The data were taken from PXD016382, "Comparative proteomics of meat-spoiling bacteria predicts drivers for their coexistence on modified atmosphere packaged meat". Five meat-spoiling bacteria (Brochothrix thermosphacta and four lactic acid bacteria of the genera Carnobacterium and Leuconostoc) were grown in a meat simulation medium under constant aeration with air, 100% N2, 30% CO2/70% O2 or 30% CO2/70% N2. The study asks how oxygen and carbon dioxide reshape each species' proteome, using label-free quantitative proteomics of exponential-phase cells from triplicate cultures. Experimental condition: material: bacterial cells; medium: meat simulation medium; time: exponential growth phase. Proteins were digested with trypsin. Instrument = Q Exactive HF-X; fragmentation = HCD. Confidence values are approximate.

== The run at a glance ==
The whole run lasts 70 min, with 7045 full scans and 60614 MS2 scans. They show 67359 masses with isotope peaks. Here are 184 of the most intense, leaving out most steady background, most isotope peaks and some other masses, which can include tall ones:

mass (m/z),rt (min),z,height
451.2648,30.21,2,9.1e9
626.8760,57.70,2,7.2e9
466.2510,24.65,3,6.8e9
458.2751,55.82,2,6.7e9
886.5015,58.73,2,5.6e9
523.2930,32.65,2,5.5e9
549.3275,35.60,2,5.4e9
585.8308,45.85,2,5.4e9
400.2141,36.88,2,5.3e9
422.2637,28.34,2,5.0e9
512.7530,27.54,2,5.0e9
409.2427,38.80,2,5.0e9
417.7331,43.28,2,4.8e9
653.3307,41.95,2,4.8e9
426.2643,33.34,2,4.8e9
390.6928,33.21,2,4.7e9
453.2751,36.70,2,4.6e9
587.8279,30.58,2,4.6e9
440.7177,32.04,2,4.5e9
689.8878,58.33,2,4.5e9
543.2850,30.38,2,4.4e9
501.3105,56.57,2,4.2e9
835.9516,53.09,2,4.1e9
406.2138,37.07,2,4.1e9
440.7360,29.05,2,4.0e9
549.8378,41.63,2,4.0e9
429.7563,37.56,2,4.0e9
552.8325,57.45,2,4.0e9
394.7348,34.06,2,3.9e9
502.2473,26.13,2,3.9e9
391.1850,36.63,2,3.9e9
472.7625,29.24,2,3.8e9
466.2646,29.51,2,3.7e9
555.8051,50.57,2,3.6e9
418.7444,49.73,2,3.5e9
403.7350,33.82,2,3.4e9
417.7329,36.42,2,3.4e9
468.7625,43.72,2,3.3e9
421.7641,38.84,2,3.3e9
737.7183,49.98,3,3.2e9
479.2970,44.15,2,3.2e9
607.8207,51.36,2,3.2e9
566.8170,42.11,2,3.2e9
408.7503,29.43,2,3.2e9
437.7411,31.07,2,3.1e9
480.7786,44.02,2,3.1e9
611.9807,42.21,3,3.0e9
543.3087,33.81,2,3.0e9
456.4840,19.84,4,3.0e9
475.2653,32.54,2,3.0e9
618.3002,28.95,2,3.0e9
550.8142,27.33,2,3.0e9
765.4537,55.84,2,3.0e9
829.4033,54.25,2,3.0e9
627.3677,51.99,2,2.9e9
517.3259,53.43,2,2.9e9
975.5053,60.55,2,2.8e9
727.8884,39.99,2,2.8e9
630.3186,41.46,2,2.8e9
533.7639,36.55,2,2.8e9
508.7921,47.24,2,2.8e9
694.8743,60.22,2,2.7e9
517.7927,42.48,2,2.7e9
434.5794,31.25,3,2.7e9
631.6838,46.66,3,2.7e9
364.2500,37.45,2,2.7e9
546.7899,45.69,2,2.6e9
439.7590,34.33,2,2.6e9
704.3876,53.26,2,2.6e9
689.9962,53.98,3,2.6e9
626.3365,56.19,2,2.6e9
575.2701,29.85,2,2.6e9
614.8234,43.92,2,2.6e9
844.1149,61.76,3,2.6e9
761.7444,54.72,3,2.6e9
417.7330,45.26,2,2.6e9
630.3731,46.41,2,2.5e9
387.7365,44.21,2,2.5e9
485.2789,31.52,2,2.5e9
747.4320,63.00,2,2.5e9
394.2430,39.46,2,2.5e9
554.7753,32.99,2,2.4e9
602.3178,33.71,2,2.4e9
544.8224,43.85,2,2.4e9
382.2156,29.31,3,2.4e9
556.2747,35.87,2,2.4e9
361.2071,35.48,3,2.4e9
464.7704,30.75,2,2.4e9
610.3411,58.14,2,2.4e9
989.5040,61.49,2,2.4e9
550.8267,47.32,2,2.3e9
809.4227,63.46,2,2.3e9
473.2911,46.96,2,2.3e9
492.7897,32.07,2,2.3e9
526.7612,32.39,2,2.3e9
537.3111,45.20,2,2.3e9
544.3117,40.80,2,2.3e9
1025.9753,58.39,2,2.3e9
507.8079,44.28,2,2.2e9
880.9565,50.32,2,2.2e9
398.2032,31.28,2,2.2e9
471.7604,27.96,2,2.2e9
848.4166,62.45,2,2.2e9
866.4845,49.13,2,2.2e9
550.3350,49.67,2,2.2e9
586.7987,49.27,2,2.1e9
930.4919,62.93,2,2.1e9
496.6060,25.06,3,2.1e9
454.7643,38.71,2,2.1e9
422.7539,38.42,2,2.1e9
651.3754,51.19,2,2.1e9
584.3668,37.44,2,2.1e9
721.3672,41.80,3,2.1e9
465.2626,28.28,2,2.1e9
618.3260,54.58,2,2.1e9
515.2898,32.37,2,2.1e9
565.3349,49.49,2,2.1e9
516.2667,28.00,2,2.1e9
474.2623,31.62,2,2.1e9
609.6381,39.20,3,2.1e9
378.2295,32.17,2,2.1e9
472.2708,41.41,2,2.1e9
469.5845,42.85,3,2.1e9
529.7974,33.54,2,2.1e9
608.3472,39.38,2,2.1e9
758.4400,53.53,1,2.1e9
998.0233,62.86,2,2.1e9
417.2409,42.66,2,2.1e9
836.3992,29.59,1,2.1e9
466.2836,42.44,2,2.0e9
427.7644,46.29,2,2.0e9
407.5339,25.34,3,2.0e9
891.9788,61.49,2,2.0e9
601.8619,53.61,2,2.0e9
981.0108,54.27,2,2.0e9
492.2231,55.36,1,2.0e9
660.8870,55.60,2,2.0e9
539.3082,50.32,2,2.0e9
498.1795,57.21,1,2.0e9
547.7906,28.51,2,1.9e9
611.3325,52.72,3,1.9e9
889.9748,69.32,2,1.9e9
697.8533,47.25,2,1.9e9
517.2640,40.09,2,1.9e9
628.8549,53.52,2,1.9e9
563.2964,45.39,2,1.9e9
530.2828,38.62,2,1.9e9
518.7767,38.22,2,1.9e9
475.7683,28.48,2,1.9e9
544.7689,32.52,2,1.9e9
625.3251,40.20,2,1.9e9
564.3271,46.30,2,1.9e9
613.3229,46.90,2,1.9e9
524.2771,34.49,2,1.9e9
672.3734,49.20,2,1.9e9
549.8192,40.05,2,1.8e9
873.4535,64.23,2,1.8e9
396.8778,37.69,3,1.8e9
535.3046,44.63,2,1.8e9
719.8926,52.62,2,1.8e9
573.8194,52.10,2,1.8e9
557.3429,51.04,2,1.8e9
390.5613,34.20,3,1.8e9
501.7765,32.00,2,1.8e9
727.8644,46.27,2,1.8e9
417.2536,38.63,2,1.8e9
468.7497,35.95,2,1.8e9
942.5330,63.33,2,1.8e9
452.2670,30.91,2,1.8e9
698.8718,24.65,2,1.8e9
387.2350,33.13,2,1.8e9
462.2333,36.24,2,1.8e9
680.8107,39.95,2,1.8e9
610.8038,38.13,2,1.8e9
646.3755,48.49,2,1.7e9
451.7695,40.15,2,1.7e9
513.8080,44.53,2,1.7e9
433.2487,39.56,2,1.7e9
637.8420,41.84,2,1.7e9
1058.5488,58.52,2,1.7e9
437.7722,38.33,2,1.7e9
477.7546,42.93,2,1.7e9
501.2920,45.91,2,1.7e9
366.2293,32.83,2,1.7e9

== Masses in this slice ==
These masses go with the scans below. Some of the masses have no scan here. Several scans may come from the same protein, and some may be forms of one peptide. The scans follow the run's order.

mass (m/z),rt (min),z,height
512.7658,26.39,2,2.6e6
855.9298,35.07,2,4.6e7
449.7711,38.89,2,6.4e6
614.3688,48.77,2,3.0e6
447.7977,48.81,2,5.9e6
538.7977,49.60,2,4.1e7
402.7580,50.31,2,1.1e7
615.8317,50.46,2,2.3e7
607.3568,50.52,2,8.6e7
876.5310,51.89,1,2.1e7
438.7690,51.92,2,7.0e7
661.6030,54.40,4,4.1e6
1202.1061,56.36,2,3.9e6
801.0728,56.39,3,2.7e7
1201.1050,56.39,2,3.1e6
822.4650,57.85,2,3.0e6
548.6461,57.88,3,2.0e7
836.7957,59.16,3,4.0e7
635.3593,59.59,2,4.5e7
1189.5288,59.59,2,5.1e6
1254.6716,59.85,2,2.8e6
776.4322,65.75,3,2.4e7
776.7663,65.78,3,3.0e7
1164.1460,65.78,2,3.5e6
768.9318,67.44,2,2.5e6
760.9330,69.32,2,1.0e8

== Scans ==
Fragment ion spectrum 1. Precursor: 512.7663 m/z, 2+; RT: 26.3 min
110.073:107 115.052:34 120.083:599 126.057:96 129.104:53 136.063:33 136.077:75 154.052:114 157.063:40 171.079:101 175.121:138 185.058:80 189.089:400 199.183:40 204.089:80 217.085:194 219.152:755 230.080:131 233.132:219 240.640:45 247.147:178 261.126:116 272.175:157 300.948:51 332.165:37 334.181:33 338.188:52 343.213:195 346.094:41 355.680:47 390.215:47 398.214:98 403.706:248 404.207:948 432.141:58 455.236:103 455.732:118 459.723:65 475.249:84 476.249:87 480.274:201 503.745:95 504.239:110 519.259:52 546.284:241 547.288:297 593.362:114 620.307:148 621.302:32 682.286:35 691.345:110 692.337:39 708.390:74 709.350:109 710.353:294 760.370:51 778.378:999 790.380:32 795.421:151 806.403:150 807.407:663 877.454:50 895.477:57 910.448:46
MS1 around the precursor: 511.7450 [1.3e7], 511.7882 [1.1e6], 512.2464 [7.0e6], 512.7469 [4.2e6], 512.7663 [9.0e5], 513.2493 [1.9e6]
Candidates, best first:
1. NN[Deamidated]SDLHAPR 85%
2. N[Deamidated]NSDLHAPR 5%
Source protein: Glutamyl aminopeptidase (pepA, A0A9Q3SUW3)
Explained peaks (top candidate):
* 110.07 = Imm-H
* 175.12 = y1
* 230.08 = b2
* 240.64 = y4++
* 272.18 = y2
* 343.21 = y3
* 398.21 = y7++
* 432.14 = b4
* 455.73 = y8++
* 480.27 = y4
* 503.75 = parent-H2O++
* 504.24 = parent-NH3++
* 593.36 = y5
* 682.29 = b6
* 708.39 = y6
* 795.42 = y7
* 910.45 = y8

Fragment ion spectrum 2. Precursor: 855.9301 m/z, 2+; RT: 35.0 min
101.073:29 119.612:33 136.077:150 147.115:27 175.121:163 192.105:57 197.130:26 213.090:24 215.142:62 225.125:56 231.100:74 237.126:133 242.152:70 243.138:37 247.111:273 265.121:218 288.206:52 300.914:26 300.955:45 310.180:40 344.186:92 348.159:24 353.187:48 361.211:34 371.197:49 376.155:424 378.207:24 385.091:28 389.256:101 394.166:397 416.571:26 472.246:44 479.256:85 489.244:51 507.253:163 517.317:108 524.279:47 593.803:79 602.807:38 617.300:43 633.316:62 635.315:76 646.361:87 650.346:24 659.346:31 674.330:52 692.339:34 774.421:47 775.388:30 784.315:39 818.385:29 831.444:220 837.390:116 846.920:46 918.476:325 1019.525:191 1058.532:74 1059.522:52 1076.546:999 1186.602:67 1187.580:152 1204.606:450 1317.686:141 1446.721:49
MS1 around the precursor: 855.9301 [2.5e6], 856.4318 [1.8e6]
Candidates, best first:
1. YTELQGTSGQEQTIR 99%
Source protein: Glutamyl aminopeptidase (pepA, A0A9Q3SUW3)
Explained peaks:
* 101.07 = Imm-Q
* 136.08 = Imm-Y
* 175.12 = y1
* 197.13 = internal-TI-H2O
* 213.09 = internal-TE-H2O
* 215.14 = internal-TI
* 225.13 = internal-EL-H2O
* 231.10 = internal-TE
* 237.13 = a2
* 242.15 = internal-LQ
* 243.14 = internal-EL
* 247.11 = b2-H2O
* 265.12 = b2
* 288.21 = y2
* 344.19 = internal-TEL
* 353.19 = internal-ELQ-H2O
* 371.20 = internal-ELQ
* 376.16 = b3-H2O
* 389.26 = y3
* 394.17 = b3
* 472.25 = internal-TELQ
* 479.26 = a4
* 489.24 = b4-H2O
* 507.25 = b4
* 517.32 = y4
* 593.80 = y11-H2O++
* 602.81 = y11++
* 617.30 = b5-H2O
* 635.32 = b5
* 646.36 = y5
* 650.35 = y12-H2O++
* 659.35 = y12++
* 674.33 = b6-H2O
* 692.34 = b6
* 774.42 = y6
* 831.44 = y7
* 846.92 = parent-H2O++
* 918.48 = y8
* 1019.53 = y9
* 1058.53 = y10-H2O
* 1059.52 = y10-NH3
* 1076.55 = y10
* 1186.60 = y11-H2O
* 1187.58 = y11-NH3
* 1204.61 = y11
* 1317.69 = y12

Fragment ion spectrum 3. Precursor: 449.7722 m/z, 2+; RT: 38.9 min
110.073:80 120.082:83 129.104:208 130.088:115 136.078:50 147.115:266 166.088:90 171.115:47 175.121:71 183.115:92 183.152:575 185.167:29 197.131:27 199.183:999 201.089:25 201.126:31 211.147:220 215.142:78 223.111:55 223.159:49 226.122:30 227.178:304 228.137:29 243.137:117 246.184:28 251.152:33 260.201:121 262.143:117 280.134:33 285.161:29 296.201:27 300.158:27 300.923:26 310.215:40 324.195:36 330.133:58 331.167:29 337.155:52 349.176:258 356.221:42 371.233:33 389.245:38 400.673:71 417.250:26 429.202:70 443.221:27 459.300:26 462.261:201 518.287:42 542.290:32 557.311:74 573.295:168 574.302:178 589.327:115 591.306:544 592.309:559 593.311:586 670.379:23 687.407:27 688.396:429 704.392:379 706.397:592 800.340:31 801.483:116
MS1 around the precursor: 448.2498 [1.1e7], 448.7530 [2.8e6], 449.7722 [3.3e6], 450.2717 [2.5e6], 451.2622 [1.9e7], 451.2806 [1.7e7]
Candidates, best first:
1. PIVAEELK 99%
Source protein: Sugar transferase (C122C_0354, A0A9Q3SX62)
Explained peaks:
* 129.10 = y1-H2O
* 130.09 = y1-NH3
* 147.12 = y1
* 183.15 = a2
* 211.15 = b2
* 260.20 = y2
* 300.16 = internal-VAE
* 310.22 = b3
* 330.13 = internal-AEE
* 371.23 = y3-H2O
* 389.25 = y3
* 429.20 = internal-VAEE
* 443.22 = internal-AEEL
* 518.29 = y4
* 589.33 = y5
* 670.38 = y6-H2O
* 688.40 = y6
* 801.48 = y7

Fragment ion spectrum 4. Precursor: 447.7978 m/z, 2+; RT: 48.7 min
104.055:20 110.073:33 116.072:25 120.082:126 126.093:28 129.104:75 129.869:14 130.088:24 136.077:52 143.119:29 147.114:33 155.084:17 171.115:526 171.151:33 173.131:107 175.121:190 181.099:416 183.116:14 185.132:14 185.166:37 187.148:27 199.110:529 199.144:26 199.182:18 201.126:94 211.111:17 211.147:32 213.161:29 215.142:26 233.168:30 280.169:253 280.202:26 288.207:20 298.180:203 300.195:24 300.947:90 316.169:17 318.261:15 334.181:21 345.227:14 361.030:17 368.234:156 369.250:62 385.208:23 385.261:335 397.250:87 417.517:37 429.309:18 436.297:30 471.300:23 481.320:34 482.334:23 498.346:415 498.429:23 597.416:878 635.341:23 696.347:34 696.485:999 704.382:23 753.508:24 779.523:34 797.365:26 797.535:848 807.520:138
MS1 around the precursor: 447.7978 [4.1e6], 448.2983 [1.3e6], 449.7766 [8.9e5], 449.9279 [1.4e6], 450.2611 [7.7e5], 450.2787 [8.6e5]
Candidates, best first:
1. PTVVLPLR 99%
Source protein: Glutamyl aminopeptidase (pepA, A0A9Q3SUW3)
Explained peaks:
* 171.12 = a2
* 173.13 = internal-TV-CO
* 175.12 = y1
* 181.10 = b2-H2O
* 183.12 = internal-TV-H2O
* 185.17 = internal-VL-CO
* 199.11 = b2
* 201.13 = internal-TV
* 211.15 = internal-LP
* 213.16 = internal-VL
* 280.17 = b3-H2O
* 288.21 = y2
* 298.18 = b3
* 300.20 = internal-TVV
* 368.23 = y3-NH3
* 385.26 = y3
* 397.25 = b4
* 481.32 = y4-NH3
* 498.35 = y4
* 597.42 = y5
* 696.49 = y6
* 779.52 = y7-H2O
* 797.54 = y7

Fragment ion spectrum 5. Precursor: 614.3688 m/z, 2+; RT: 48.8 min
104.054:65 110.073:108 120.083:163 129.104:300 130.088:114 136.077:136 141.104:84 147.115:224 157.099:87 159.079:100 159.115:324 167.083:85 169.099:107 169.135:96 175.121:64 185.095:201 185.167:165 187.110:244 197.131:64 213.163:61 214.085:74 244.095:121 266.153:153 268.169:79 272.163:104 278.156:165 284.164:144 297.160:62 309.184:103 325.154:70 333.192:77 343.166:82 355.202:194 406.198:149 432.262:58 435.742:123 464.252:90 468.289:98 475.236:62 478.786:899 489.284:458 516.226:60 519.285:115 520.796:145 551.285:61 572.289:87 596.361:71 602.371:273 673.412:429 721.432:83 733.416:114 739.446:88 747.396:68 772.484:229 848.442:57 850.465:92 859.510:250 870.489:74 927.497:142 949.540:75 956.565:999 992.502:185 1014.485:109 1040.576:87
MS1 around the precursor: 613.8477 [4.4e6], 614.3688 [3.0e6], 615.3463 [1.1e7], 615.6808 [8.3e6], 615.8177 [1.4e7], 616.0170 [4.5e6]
Candidates, best first:
1. TGIPSVALGVASR 90%
Source protein: Glutamyl aminopeptidase (pepA, A0A9Q3SUW3)
Explained peaks:
* 159.08 = b2
* 175.12 = y1
* 266.15 = internal-PSV-H2O
* 268.17 = internal-GIP
* 272.16 = b3
* 284.16 = internal-PSV
* 333.19 = y3
* 355.20 = internal-GIPS
* 432.26 = y4
* 468.29 = internal-PSVAL
* 478.79 = y10++
* 489.28 = y5
* 602.37 = y6
* 673.41 = y7
* 721.43 = b8-H2O
* 739.45 = b8
* 772.48 = y8
* 859.51 = y9
* 956.57 = y10

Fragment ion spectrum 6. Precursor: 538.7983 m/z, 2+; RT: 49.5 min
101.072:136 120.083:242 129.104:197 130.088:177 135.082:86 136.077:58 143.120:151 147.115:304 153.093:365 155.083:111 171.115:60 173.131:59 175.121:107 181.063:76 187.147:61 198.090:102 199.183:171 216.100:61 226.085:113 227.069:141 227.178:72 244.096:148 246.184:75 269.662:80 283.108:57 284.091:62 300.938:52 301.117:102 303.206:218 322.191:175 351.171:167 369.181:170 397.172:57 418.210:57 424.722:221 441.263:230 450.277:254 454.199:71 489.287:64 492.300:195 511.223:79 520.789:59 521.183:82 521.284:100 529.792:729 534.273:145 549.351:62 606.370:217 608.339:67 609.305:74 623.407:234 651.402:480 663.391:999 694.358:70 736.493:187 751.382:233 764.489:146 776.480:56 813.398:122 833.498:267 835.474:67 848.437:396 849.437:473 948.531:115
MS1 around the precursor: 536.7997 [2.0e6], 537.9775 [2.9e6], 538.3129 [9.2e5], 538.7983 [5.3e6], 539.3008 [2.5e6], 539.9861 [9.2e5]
Candidates, best first:
1. QDGLGGVFGVK 99%
Source protein: Glutamyl aminopeptidase (pepA, A0A9Q3SUW3)
Explained peaks:
* 101.07 = a1
* 120.08 = Imm-F
* 129.10 = y1-H2O
* 130.09 = y1-NH3
* 143.12 = internal-GL-CO
* 147.12 = y1
* 171.12 = internal-GL
* 216.10 = a2
* 226.09 = b2-H2O
* 227.07 = b2-NH3
* 244.10 = b2
* 246.18 = y2
* 283.11 = b3-H2O
* 284.09 = b3-NH3
* 301.12 = b3
* 303.21 = y3
* 397.17 = b4-NH3
* 450.28 = y4
* 454.20 = b5-NH3
* 511.22 = b6-NH3
* 529.79 = parent-H2O++
* 549.35 = y5
* 606.37 = y6
* 609.31 = b7-H2O
* 663.39 = y7
* 776.48 = y8
* 813.40 = b9-H2O
* 833.50 = y9
* 948.53 = y10
Another precursor seems to contribute: RANVPIIPGSDGFIR [z=3] - y1 175.12, b4 441.26, y4 492.30, b6 651.40, y6 694.36, y7 751.38, b7 764.49, y8 848.44

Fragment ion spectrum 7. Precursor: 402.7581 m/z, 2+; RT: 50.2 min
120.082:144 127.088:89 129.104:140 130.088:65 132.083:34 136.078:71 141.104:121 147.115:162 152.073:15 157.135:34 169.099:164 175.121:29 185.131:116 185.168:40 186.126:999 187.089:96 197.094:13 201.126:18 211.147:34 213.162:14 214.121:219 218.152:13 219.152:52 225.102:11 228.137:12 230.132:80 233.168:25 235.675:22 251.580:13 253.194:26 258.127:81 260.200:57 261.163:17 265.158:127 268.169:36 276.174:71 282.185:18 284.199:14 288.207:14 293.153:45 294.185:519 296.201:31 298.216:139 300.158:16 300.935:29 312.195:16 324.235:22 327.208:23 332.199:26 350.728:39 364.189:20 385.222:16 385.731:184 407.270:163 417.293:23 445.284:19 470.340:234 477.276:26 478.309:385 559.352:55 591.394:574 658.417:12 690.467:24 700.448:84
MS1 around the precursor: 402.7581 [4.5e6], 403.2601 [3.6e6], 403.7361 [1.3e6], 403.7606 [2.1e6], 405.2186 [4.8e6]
Candidates, best first:
1. NVIAIFK 99%
Source protein: Sugar transferase (C122C_0354, A0A9Q3SX62)
Explained peaks:
* 120.08 = Imm-F
* 129.10 = y1-H2O
* 130.09 = y1-NH3
* 147.12 = y1
* 157.14 = internal-IA-CO
* 185.13 = internal-IA
* 185.17 = internal-VI-CO
* 186.13 = a2
* 197.09 = b2-NH3
* 213.16 = internal-VI
* 214.12 = b2
* 233.17 = internal-IF-CO
* 261.16 = internal-IF
* 276.17 = y2-H2O
* 284.20 = internal-VIA
* 294.19 = y2
* 296.20 = y5++
* 298.22 = internal-IAI
* 327.21 = b3
* 332.20 = internal-AIF
* 407.27 = y3
* 445.28 = internal-IAIF
* 478.31 = y4
* 591.39 = y5
* 690.47 = y6

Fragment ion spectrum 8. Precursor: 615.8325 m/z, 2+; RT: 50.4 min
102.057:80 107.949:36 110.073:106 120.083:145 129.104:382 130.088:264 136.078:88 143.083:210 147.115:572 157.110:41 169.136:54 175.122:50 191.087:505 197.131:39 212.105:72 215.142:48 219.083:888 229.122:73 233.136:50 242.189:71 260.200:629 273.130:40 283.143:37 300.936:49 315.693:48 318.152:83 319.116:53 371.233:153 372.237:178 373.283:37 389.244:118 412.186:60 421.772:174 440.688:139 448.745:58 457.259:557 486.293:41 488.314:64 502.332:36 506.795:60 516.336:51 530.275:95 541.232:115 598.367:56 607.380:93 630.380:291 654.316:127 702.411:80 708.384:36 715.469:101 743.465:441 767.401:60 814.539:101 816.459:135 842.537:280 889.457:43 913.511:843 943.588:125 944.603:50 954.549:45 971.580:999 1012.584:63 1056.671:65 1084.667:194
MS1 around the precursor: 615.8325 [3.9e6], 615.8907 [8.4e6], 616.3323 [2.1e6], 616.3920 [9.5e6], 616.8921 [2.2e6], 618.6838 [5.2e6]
Candidates, best first:
1. SMVPNAEEILK 99%
Source protein: Sugar transferase (C122C_0354, A0A9Q3SX62)
Explained peaks:
* 102.06 = Imm-E
* 129.10 = y1-H2O
* 130.09 = y1-NH3
* 147.12 = y1
* 169.14 = internal-VP-CO
* 191.09 = a2
* 197.13 = internal-VP
* 212.11 = internal-PN
* 219.08 = b2
* 242.19 = y2-H2O
* 260.20 = y2
* 283.14 = internal-PNA
* 318.15 = b3
* 373.28 = y3
* 412.19 = internal-PNAE
* 448.75 = y8-NH3++
* 457.26 = y8++
* 502.33 = y4
* 506.80 = y9++
* 541.23 = internal-PNAEE
* 654.32 = internal-PNAEEI
* 702.41 = y6
* 816.46 = y7
* 913.51 = y8
* 1012.58 = y9

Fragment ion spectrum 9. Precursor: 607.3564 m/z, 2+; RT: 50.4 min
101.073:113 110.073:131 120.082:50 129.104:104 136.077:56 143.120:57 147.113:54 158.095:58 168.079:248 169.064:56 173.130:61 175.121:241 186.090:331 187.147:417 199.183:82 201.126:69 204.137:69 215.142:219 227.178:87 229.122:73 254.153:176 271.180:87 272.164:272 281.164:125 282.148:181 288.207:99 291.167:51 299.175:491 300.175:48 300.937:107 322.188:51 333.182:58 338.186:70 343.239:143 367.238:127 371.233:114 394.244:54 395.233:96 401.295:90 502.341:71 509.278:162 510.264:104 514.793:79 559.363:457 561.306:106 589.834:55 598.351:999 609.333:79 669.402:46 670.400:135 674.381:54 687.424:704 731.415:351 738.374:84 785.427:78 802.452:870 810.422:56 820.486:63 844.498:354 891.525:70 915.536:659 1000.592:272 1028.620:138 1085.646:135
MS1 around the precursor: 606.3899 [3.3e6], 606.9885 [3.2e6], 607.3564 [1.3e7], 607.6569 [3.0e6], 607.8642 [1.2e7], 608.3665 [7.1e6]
Candidates, best first:
1. QGILDQGTLLR 99%
Source protein: Glutamyl aminopeptidase (pepA, A0A9Q3SUW3)
Explained peaks:
* 101.07 = a1
* 158.10 = a2
* 168.08 = b2-H2O
* 169.06 = b2-NH3
* 175.12 = y1
* 186.09 = b2
* 199.18 = internal-IL-CO
* 201.13 = internal-LD-CO
* 227.18 = internal-IL
* 229.12 = internal-LD
* 271.18 = a3
* 281.16 = b3-H2O
* 282.15 = b3-NH3
* 288.21 = y2
* 299.18 = b3
* 395.23 = b4-NH3
* 401.30 = y3
* 502.34 = y4
* 509.28 = b5-H2O
* 510.26 = b5-NH3
* 559.36 = y5
* 598.35 = parent-H2O++
* 670.40 = y6-NH3
* 687.42 = y6
* 785.43 = y7-NH3
* 802.45 = y7
* 915.54 = y8
* 1028.62 = y9
* 1085.65 = y10
Another precursor seems to contribute: TLGVIGLGNVGSK [z=2] - y1 147.11, b2 215.14, b3 272.16, y3 291.17, b4 371.23, y6 561.31, y8 731.42, y9 844.50, y11 1000.59

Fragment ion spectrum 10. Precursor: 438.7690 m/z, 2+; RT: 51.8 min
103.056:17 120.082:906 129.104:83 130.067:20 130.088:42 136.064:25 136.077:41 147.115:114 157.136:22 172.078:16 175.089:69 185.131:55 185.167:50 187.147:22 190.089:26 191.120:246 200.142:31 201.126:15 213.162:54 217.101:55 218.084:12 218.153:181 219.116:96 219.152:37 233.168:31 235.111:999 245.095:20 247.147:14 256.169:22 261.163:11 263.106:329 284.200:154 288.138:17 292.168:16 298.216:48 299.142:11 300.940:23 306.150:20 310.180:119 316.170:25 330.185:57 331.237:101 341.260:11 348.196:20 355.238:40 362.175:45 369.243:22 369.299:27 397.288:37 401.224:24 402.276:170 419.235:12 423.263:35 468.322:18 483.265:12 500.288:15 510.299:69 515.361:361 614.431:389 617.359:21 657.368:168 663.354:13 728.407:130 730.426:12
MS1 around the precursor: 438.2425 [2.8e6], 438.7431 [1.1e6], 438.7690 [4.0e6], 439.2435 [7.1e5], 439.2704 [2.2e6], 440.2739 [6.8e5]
Candidates, best first:
1. DFVIAIAK 99%
Source protein: Glutamyl aminopeptidase (pepA, A0A9Q3SUW3)
Explained peaks:
* 120.08 = Imm-F
* 129.10 = y1-H2O
* 130.09 = y1-NH3
* 147.12 = y1
* 157.14 = internal-IA-CO
* 185.13 = internal-IA
* 185.17 = internal-VI-CO
* 200.14 = y2-H2O
* 201.13 = y2-NH3
* 213.16 = internal-VI
* 218.15 = y2
* 219.15 = internal-FV-CO
* 235.11 = a2
* 245.10 = b2-H2O
* 247.15 = internal-FV
* 256.17 = internal-AIA
* 263.11 = b2
* 284.20 = internal-VIA
* 298.22 = internal-IAI
* 331.24 = y3
* 362.18 = b3
* 397.29 = internal-VIAI
* 402.28 = y4
* 515.36 = y5
* 614.43 = y6
* 730.43 = b7

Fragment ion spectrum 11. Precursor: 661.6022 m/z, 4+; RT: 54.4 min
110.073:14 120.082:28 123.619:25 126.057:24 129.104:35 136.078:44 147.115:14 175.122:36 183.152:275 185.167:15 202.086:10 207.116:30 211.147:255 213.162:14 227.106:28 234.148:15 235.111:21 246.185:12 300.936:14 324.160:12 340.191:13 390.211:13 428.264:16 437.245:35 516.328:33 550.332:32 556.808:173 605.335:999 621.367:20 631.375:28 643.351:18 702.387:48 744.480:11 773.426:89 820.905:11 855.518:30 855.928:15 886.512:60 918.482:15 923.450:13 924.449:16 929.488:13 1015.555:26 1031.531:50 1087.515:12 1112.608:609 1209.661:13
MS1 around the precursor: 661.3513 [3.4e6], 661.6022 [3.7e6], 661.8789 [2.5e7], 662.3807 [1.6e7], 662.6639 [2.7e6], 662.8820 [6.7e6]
Candidates, best first:
1. LKEFLLSTAEDNHIPYQYFVSK picked at isotope +1 85%
2. other 15%
Source protein: Glutamyl aminopeptidase (pepA, A0A9Q3SUW3)
Explained peaks:
* 110.07 = Imm-H
* 120.08 = Imm-F
* 129.10 = y1-H2O
* 136.08 = Imm-Y
* 147.12 = y1
* 234.15 = y2
* 643.35 = y5
* 744.48 = b6
* 855.93 = y14++
* 1031.53 = y8

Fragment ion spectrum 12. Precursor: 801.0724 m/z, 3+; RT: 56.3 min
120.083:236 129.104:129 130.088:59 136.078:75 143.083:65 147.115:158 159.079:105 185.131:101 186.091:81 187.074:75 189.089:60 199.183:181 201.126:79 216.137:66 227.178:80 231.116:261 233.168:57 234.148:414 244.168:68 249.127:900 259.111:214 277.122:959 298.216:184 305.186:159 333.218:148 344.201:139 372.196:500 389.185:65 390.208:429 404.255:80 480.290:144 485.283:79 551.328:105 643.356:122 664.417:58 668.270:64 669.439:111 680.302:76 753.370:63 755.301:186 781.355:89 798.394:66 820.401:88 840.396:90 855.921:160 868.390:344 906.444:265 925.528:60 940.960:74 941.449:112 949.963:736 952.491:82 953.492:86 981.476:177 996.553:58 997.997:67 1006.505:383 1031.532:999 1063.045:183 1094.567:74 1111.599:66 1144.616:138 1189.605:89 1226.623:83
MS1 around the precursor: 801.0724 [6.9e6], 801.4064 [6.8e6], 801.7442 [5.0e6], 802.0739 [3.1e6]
Candidates, best first:
1. EFLLSTAEDNHIPYQYFVSK 99%
Source protein: Glutamyl aminopeptidase (pepA, A0A9Q3SUW3)
Explained peaks:
* 120.08 = Imm-F
* 129.10 = y1-H2O
* 130.09 = y1-NH3
* 136.08 = Imm-Y
* 147.12 = y1
* 189.09 = internal-ST
* 199.18 = internal-LL-CO
* 201.13 = internal-LS
* 216.14 = y2-H2O
* 227.18 = internal-LL
* 234.15 = y2
* 249.13 = a2
* 259.11 = b2-H2O
* 277.12 = b2
* 333.22 = y3
* 372.20 = b3-H2O
* 389.19 = internal-PYQ
* 390.21 = b3
* 480.29 = y4
* 485.28 = b4-H2O
* 643.36 = y5
* 798.39 = internal-PYQYFV
* 820.40 = y13++
* 855.92 = y14++
* 906.44 = y15++
* 940.96 = y16-H2O++
* 941.45 = y16-NH3++
* 949.96 = y16++
* 998.00 = y17-NH3++
* 1006.51 = y17++
* 1031.53 = y8
* 1063.05 = y18++
* 1144.62 = y9

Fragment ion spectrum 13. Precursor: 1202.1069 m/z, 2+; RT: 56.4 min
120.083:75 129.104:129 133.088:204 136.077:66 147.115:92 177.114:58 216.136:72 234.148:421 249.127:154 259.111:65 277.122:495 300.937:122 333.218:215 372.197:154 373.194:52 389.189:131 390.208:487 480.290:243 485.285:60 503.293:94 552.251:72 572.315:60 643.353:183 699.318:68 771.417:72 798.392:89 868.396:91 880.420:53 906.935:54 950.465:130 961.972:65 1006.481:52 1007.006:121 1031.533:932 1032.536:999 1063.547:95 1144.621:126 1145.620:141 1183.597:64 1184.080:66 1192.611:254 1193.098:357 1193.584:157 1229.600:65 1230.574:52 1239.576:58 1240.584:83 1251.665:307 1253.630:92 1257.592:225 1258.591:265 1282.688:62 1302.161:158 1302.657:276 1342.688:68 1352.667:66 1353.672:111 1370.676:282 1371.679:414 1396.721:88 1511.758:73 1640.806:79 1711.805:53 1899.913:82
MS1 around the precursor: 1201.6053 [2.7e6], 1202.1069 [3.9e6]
Candidates, best first:
1. EFLLSTAEDN[Deamidated]HIPYQYFVSK picked at isotope +1 90%
Source protein: Glutamyl aminopeptidase (pepA, A0A9Q3SUW3)
Explained peaks:
* 120.08 = Imm-F
* 129.10 = y1-H2O
* 136.08 = Imm-Y
* 147.12 = y1
* 216.14 = y2-H2O
* 234.15 = y2
* 249.13 = a2
* 259.11 = b2-H2O
* 277.12 = b2
* 333.22 = y3
* 372.20 = b3-H2O
* 389.19 = internal-PYQ
* 390.21 = b3
* 480.29 = y4
* 485.29 = b4-H2O
* 503.29 = b4
* 552.25 = internal-PYQY
* 572.32 = b5-H2O
* 643.35 = y5
* 699.32 = internal-PYQYF
* 771.42 = y6
* 798.39 = internal-PYQYFV
* 880.42 = b15++
* 906.94 = y15++
* 1006.48 = b9
* 1007.01 = y17++
* 1031.53 = y8
* 1032.54 = y8 13C
* 1063.55 = y18++
* 1144.62 = y9
* 1145.62 = y9 13C
* 1711.81 = y14
* 1899.91 = y16

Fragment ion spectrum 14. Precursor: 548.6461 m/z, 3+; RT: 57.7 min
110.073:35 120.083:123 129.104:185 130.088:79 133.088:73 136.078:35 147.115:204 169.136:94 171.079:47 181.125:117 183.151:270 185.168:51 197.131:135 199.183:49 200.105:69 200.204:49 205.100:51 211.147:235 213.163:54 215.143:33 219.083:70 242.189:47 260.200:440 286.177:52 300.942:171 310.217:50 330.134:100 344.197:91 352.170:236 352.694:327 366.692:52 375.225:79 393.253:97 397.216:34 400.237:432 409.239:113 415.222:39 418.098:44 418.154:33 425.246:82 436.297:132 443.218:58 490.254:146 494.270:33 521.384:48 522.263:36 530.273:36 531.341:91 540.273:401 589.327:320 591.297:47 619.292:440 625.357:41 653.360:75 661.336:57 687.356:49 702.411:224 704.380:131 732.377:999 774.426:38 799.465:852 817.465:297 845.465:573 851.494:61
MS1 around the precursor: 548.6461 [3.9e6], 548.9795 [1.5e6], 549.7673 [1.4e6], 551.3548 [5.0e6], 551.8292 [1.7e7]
Candidates, best first:
1. AFRDELLPLVN[Deamidated]DIK 98%
Source protein: a variant or close relative of Glutamyl aminopeptidase (pepA, A0A9Q3SUW3)
Explained peaks:
* 120.08 = Imm-F
* 129.10 = y1-H2O
* 130.09 = y1-NH3
* 147.12 = y1
* 183.15 = internal-LP-CO
* 185.17 = internal-LV-CO
* 211.15 = internal-LP
* 213.16 = internal-LV
* 242.19 = y2-H2O
* 260.20 = y2
* 310.22 = internal-PLV
* 330.13 = internal-VN[Deamidated]D
* 366.69 = b6++
* 375.23 = y3
* 400.24 = y7++
* 425.25 = internal-PLVN[Deamidated]
* 443.22 = internal-LVN[Deamidated]D
* 490.25 = y4
* 540.27 = internal-PLVN[Deamidated]D
* 589.33 = y5
* 591.30 = a5
* 619.29 = b5
* 653.36 = internal-PLVN[Deamidated]DI
* 702.41 = y6
* 704.38 = a6
* 732.38 = b6
* 799.47 = y7
* 817.47 = a7
* 845.47 = b7

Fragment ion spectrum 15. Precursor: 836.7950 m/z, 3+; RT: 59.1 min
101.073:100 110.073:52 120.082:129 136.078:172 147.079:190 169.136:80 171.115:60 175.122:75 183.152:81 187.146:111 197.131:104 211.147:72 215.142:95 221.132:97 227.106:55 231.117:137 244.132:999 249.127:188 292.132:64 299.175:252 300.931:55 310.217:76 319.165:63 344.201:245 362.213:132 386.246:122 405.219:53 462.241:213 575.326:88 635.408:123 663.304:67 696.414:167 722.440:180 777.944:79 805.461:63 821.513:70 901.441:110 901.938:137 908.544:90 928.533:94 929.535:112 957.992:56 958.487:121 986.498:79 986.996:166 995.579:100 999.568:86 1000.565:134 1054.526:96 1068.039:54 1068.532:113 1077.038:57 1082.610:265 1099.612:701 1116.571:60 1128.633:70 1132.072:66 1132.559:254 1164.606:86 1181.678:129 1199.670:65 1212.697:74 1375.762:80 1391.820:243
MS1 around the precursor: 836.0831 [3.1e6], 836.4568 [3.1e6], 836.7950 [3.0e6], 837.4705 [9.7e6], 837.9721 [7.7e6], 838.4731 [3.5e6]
Candidates, best first:
1. FTLFTTNGAYPIVSSSVSPHLLR picked at isotope +1 95%
2. FTLFTTN[Deamidated]GAYPIVSSSVSPHLLR 5%
Source protein: Glutamyl aminopeptidase (pepA, A0A9Q3SUW3)
Explained peaks (top candidate):
* 110.07 = Imm-H
* 120.08 = Imm-F
* 136.08 = Imm-Y
* 175.12 = y1
* 221.13 = a2
* 231.12 = b2-H2O
* 249.13 = b2
* 292.13 = internal-GAY
* 310.22 = internal-PIV
* 344.20 = b3-H2O
* 362.21 = b3
* 635.41 = y5
* 696.41 = y13++
* 722.44 = y6
* 777.94 = y14++
* 821.51 = y7
* 908.54 = y8
* 995.58 = y9
* 1082.61 = y10
* 1181.68 = y11
* 1391.82 = y13

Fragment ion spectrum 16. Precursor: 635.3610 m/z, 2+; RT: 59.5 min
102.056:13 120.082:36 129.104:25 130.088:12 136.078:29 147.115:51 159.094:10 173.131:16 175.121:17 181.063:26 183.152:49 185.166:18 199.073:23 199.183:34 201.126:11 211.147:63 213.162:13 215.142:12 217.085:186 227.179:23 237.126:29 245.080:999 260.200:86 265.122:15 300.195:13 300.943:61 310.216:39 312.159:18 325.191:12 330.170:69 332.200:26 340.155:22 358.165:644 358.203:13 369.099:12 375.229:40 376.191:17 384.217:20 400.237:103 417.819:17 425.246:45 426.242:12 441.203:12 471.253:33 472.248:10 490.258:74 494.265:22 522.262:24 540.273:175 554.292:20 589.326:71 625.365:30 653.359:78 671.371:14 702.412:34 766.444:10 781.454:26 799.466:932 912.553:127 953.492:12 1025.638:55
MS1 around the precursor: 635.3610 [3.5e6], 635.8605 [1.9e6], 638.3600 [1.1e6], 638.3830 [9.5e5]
Candidates, best first:
1. DELLPLVDDIK 99%
Source protein: Glutamyl aminopeptidase (pepA, A0A9Q3SUW3)
Explained peaks:
* 102.06 = Imm-E
* 129.10 = y1-H2O
* 130.09 = y1-NH3
* 147.12 = y1
* 183.15 = internal-LP-CO
* 185.17 = internal-LV-CO
* 199.18 = internal-LL-CO
* 211.15 = internal-LP
* 213.16 = internal-LV
* 217.09 = a2
* 227.18 = internal-LL
* 245.08 = b2
* 260.20 = y2
* 310.22 = internal-PLV
* 330.17 = a3
* 340.16 = b3-H2O
* 358.17 = b3
* 358.20 = y3-NH3
* 375.23 = y3
* 400.24 = y7++
* 425.25 = internal-PLVD
* 471.25 = b4
* 472.25 = y4-H2O
* 490.26 = y4
* 540.27 = internal-PLVDD
* 589.33 = y5
* 653.36 = internal-PLVDDI
* 702.41 = y6
* 781.45 = y7-H2O
* 799.47 = y7
* 912.55 = y8
* 1025.64 = y9

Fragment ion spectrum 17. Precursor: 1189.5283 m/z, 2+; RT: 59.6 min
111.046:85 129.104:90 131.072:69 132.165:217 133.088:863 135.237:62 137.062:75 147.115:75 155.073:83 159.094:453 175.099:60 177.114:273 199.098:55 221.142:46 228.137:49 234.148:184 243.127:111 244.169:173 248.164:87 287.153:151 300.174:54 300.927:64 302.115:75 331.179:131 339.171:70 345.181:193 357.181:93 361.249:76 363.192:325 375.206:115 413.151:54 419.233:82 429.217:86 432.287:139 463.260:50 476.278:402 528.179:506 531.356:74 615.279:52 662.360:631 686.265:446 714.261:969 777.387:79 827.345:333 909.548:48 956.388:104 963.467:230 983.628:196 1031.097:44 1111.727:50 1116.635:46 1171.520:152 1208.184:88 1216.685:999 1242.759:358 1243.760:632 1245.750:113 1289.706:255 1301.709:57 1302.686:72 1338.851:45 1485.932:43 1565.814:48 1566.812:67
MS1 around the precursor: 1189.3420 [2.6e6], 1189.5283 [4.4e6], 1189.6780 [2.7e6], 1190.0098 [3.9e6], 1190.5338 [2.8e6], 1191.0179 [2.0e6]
Candidates, best first: unidentified

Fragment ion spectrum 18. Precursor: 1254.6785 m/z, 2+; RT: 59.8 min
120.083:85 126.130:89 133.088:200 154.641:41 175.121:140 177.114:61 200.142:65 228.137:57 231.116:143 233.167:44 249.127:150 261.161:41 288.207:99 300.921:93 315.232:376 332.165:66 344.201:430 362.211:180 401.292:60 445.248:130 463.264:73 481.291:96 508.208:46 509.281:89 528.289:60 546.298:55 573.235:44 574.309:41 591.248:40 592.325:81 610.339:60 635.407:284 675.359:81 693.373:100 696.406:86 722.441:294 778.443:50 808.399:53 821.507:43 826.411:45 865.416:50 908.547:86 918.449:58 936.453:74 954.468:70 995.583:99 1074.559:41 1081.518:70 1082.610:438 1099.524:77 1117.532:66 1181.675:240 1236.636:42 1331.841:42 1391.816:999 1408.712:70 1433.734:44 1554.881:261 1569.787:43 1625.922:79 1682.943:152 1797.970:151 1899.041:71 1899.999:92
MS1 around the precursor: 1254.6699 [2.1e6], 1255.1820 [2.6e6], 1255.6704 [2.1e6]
Candidates, best first:
1. FTLFTTN[Deamidated]GAYPIVSSSVSPHLLR 99%
Source protein: Glutamyl aminopeptidase (pepA, A0A9Q3SUW3)
Explained peaks:
* 120.08 = Imm-F
* 175.12 = y1
* 231.12 = b2-H2O
* 233.17 = internal-LF-CO
* 249.13 = b2
* 261.16 = internal-LF
* 288.21 = y2
* 332.17 = internal-AYP
* 344.20 = b3-H2O
* 362.21 = b3
* 401.29 = y3
* 445.25 = internal-AYPI
* 463.26 = internal-TLFT
* 509.28 = b4
* 592.33 = b5-H2O
* 635.41 = y5
* 693.37 = b6-H2O
* 696.41 = y13++
* 722.44 = y6
* 808.40 = b7-H2O
* 821.51 = y7
* 826.41 = b7
* 865.42 = b8-H2O
* 908.55 = y8
* 936.45 = b9-H2O
* 954.47 = b9
* 995.58 = y9
* 1082.61 = y10
* 1099.52 = b10-H2O
* 1117.53 = b10
* 1181.68 = y11
* 1391.82 = y13
* 1554.88 = y14
* 1625.92 = y15
* 1682.94 = y16
* 1797.97 = y17

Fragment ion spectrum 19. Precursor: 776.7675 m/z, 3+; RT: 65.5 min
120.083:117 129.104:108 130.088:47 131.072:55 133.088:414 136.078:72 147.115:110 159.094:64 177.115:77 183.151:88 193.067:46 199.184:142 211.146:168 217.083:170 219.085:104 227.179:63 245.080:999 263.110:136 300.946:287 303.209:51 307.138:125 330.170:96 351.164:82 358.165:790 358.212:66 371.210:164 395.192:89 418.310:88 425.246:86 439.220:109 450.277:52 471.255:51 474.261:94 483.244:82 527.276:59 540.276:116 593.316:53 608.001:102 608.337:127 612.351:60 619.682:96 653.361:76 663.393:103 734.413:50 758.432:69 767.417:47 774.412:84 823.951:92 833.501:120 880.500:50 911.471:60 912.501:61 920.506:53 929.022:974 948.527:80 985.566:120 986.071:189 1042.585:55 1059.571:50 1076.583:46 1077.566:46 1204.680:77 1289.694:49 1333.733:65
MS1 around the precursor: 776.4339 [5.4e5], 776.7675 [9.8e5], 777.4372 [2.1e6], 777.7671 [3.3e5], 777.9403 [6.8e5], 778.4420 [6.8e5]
Candidates, best first:
1. DELLPLVDDIKQDGLGGVFGVK picked at isotope +1 99%
Source protein: Glutamyl aminopeptidase (pepA, A0A9Q3SUW3)
Explained peaks:
* 120.08 = Imm-F
* 129.10 = y1-H2O
* 130.09 = y1-NH3
* 147.12 = y1
* 183.15 = internal-LP-CO
* 199.18 = internal-LL-CO
* 211.15 = internal-LP
* 217.08 = a2
* 227.18 = internal-LL
* 245.08 = b2
* 303.21 = y3
* 330.17 = a3
* 358.17 = b3
* 425.25 = internal-PLVD
* 450.28 = y4
* 471.26 = b4
* 540.28 = internal-PLVDD
* 653.36 = internal-PLVDDI
* 663.39 = y7
* 774.41 = y15++
* 823.95 = y16++
* 833.50 = y9
* 880.50 = y17++
* 920.51 = y18-NH3++
* 929.02 = y18++
* 948.53 = y10
* 985.57 = y19++
* 986.07 = y19++ 13C
* 1076.58 = y11
* 1204.68 = y12

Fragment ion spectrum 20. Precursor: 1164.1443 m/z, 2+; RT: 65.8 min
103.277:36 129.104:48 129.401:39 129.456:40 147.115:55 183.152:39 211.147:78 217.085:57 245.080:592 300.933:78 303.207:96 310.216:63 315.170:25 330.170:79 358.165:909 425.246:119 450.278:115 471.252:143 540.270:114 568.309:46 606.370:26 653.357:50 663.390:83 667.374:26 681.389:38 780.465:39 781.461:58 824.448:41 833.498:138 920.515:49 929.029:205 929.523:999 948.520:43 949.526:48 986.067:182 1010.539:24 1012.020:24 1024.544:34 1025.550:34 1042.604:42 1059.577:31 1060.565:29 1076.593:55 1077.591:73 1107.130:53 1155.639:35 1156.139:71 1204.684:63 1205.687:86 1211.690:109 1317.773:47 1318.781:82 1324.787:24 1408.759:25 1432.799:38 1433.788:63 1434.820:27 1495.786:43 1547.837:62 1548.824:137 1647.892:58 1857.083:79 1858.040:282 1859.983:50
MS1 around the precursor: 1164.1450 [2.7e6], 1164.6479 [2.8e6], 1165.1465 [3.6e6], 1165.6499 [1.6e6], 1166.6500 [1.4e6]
Compared with scan 16, this peptide measures about 1057.57 Da heavier. Shared peaks include that scan's b2, b3, b4 and y1. Shifted by that mass, divided by the ion's charge: that scan's y2 to 1317.77 (y13 here), y3 to 1432.80 (y14 here), y4 to 1547.84 (y15 here), y7++ to 929.03 (y18++ here).
Candidates, best first:
1. DELLPLVDDIKQDGLGGVFGVK 99%
Source protein: Glutamyl aminopeptidase (pepA, A0A9Q3SUW3)
Explained peaks:
* 129.10 = y1-H2O
* 147.12 = y1
* 183.15 = internal-LP-CO
* 211.15 = internal-LP
* 217.09 = a2
* 245.08 = b2
* 303.21 = y3
* 310.22 = internal-PLV
* 330.17 = a3
* 358.17 = b3
* 425.25 = internal-PLVD
* 450.28 = y4
* 471.25 = b4
* 540.27 = internal-PLVDD
* 568.31 = b5
* 606.37 = y6
* 653.36 = internal-PLVDDI
* 663.39 = y7
* 681.39 = b6
* 780.47 = b7
* 824.45 = b15-NH3++
* 833.50 = y9
* 920.52 = y18-NH3++
* 929.03 = y18++
* 948.52 = y10
* 949.53 = y10 13C
* 1076.59 = y11
* 1077.59 = y11 13C
* 1155.64 = parent-NH3++
* 1156.14 = parent-NH3++ 13C
* 1204.68 = y12
* 1205.69 = y12 13C
* 1317.77 = y13
* 1432.80 = y14
* 1547.84 = y15
* 1859.98 = b18-H2O

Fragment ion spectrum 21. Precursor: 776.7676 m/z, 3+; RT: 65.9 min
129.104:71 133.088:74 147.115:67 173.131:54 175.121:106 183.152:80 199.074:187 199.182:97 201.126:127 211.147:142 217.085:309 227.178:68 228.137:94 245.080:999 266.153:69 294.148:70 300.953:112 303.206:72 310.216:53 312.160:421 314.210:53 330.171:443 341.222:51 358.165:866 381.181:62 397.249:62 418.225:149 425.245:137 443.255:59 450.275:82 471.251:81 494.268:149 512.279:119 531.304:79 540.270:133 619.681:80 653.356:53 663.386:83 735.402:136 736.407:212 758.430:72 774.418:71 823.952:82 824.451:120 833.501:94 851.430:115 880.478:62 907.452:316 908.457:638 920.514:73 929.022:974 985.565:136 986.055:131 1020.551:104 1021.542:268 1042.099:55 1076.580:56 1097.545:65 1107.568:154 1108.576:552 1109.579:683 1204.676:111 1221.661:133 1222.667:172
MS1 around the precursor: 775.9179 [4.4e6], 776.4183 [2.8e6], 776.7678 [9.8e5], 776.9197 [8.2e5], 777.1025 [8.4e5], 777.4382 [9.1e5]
Candidates, best first:
1. DELLPLVDDIKQDGLGGVFGVK picked at isotope +1 99%
Source protein: Glutamyl aminopeptidase (pepA, A0A9Q3SUW3)
Explained peaks:
* 129.10 = y1-H2O
* 147.12 = y1
* 183.15 = internal-LP-CO
* 199.18 = internal-LL-CO
* 211.15 = internal-LP
* 217.09 = a2
* 227.18 = internal-LL
* 228.14 = internal-GLG
* 245.08 = b2
* 303.21 = y3
* 310.22 = internal-PLV
* 330.17 = a3
* 358.17 = b3
* 425.25 = internal-PLVD
* 443.26 = a4
* 450.28 = y4
* 471.25 = b4
* 540.27 = internal-PLVDD
* 653.36 = internal-PLVDDI
* 663.39 = y7
* 774.42 = y15++
* 823.95 = y16++
* 824.45 = y16++ 13C
* 833.50 = y9
* 920.51 = y18-NH3++
* 929.02 = y18++
* 985.57 = y19++
* 1042.10 = y20++
* 1076.58 = y11
* 1204.68 = y12

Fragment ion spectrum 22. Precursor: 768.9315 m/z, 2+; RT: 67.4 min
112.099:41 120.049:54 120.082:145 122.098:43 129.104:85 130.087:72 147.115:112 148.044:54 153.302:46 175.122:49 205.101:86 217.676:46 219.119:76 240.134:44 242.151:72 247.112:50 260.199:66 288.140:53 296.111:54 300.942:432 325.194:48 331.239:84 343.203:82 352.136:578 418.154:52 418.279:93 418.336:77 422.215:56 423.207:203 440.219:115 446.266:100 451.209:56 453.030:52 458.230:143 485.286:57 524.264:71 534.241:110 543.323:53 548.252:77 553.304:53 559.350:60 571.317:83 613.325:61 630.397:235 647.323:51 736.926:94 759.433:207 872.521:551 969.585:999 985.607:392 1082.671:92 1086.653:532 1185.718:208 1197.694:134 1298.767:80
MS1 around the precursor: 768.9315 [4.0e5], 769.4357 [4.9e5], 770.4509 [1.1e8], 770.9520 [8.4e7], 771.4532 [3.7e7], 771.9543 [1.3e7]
Candidates, best first:
1. FGM[Oxidation]VTILEALDALK 99%
Source protein: Glutamyl aminopeptidase (pepA, A0A9Q3SUW3)
Explained peaks:
* 120.08 = Imm-F
* 129.10 = y1-H2O
* 130.09 = y1-NH3
* 147.12 = y1
* 205.10 = b2
* 219.12 = internal-M[Oxidation]V-CO
* 247.11 = internal-M[Oxidation]V
* 260.20 = y2
* 288.14 = b3-CH4SO
* 331.24 = y3
* 352.14 = b3
* 446.27 = y4
* 451.21 = b4
* 534.24 = b5-H2O
* 559.35 = y5
* 630.40 = y6
* 647.32 = b6-H2O
* 736.93 = parent-CH4SO++
* 759.43 = y7
* 872.52 = y8
* 985.61 = y9
* 1086.65 = y10
* 1185.72 = y11

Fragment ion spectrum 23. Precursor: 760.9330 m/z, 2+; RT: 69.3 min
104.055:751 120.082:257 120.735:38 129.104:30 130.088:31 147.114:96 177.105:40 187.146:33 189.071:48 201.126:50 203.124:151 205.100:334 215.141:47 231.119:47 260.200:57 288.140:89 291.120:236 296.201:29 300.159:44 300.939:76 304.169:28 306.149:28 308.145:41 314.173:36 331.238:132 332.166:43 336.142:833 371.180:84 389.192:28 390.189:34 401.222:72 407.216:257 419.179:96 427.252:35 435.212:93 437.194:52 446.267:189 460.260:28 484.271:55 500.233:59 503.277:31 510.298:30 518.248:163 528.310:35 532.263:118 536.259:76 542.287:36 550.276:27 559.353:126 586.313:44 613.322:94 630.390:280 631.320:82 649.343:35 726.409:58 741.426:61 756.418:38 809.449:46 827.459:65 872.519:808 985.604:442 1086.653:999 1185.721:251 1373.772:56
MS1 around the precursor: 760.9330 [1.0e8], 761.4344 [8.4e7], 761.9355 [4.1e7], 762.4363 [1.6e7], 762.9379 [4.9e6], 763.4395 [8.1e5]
Compared with scan 22, the neutral mass is about 16.00 Da lighter. Shared peaks include that scan's y3, y4, y5, y6, y8, y9, y10 and y11. Moved by the same mass: scan 22's b3 to 336.14, b4 to 435.21.
Candidates, best first:
1. FGMVTILEALDALK 99%
Source protein: Glutamyl aminopeptidase (pepA, A0A9Q3SUW3)
Explained peaks:
* 104.06 = Imm-M
* 120.08 = Imm-F
* 129.10 = y1-H2O
* 130.09 = y1-NH3
* 147.11 = y1
* 177.11 = a2
* 187.15 = internal-TI-CO
* 189.07 = internal-GM
* 201.13 = internal-VT
* 203.12 = internal-MV-CO
* 205.10 = b2
* 215.14 = internal-TI
* 231.12 = internal-MV
* 260.20 = y2
* 288.14 = internal-GMV
* 300.16 = internal-ALD
* 308.15 = a3
* 314.17 = internal-LEA
* 331.24 = y3
* 332.17 = internal-MVT
* 336.14 = b3
* 389.19 = internal-GMVT
* 407.22 = a4
* 435.21 = b4
* 446.27 = y4
* 518.25 = b5-H2O
* 536.26 = b5
* 559.35 = y5
* 630.39 = y6
* 649.34 = b6
* 741.43 = y7-H2O
* 872.52 = y8
* 985.60 = y9
* 1086.65 = y10
* 1185.72 = y11

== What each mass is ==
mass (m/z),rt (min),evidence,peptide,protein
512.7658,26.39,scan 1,NN[Deamidated]SDLHAPR,pepA
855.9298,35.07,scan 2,YTELQGTSGQEQTIR,pepA
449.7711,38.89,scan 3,PIVAEELK,Sugar transferase (A0A9Q3SX62)
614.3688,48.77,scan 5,TGIPSVALGVASR,pepA
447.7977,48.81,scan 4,PTVVLPLR,pepA
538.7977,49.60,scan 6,QDGLGGVFGVK,pepA
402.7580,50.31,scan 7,NVIAIFK,Sugar transferase (A0A9Q3SX62)
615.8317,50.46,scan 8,SMVPNAEEILK,Sugar transferase (A0A9Q3SX62)
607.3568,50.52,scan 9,QGILDQGTLLR,pepA
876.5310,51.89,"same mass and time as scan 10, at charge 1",DFVIAIAK,pepA
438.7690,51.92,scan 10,DFVIAIAK,pepA
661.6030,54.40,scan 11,LKEFLLSTAEDNHIPYQYFVSK picked at isotope +1,pepA
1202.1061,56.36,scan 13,EFLLSTAEDN[Deamidated]HIPYQYFVSK picked at isotope +1,pepA
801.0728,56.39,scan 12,EFLLSTAEDNHIPYQYFVSK,pepA
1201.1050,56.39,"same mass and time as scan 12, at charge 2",EFLLSTAEDNHIPYQYFVSK,pepA
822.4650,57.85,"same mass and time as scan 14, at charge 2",AFRDELLPLVN[Deamidated]DIK,a variant or close relative of pepA
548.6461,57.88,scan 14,AFRDELLPLVN[Deamidated]DIK,a variant or close relative of pepA
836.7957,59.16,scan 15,FTLFTTNGAYPIVSSSVSPHLLR picked at isotope +1,pepA
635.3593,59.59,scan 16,DELLPLVDDIK,pepA
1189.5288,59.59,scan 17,not assigned,-
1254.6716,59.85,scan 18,FTLFTTN[Deamidated]GAYPIVSSSVSPHLLR,pepA
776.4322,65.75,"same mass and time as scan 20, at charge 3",DELLPLVDDIKQDGLGGVFGVK,pepA
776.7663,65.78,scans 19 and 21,DELLPLVDDIKQDGLGGVFGVK picked at isotope +1,pepA
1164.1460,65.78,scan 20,DELLPLVDDIKQDGLGGVFGVK,pepA
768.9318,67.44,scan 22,FGM[Oxidation]VTILEALDALK,pepA
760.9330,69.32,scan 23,FGMVTILEALDALK,pepA

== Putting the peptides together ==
- Scans 1, 2, 4, 5, 6, 9, 10, 11, 12, 13, 14, 15, 16, 18, 19, 20, 21, 22 and 23: 14 peptides of Glutamyl aminopeptidase (pepA, A0A9Q3SUW3) or of its close relatives.
- Scans 3, 7 and 8: 3 peptides of Sugar transferase (C122C_0354, A0A9Q3SX62). These scans cover residues 70-80, 137-144 and 200-206 of its 211 residues.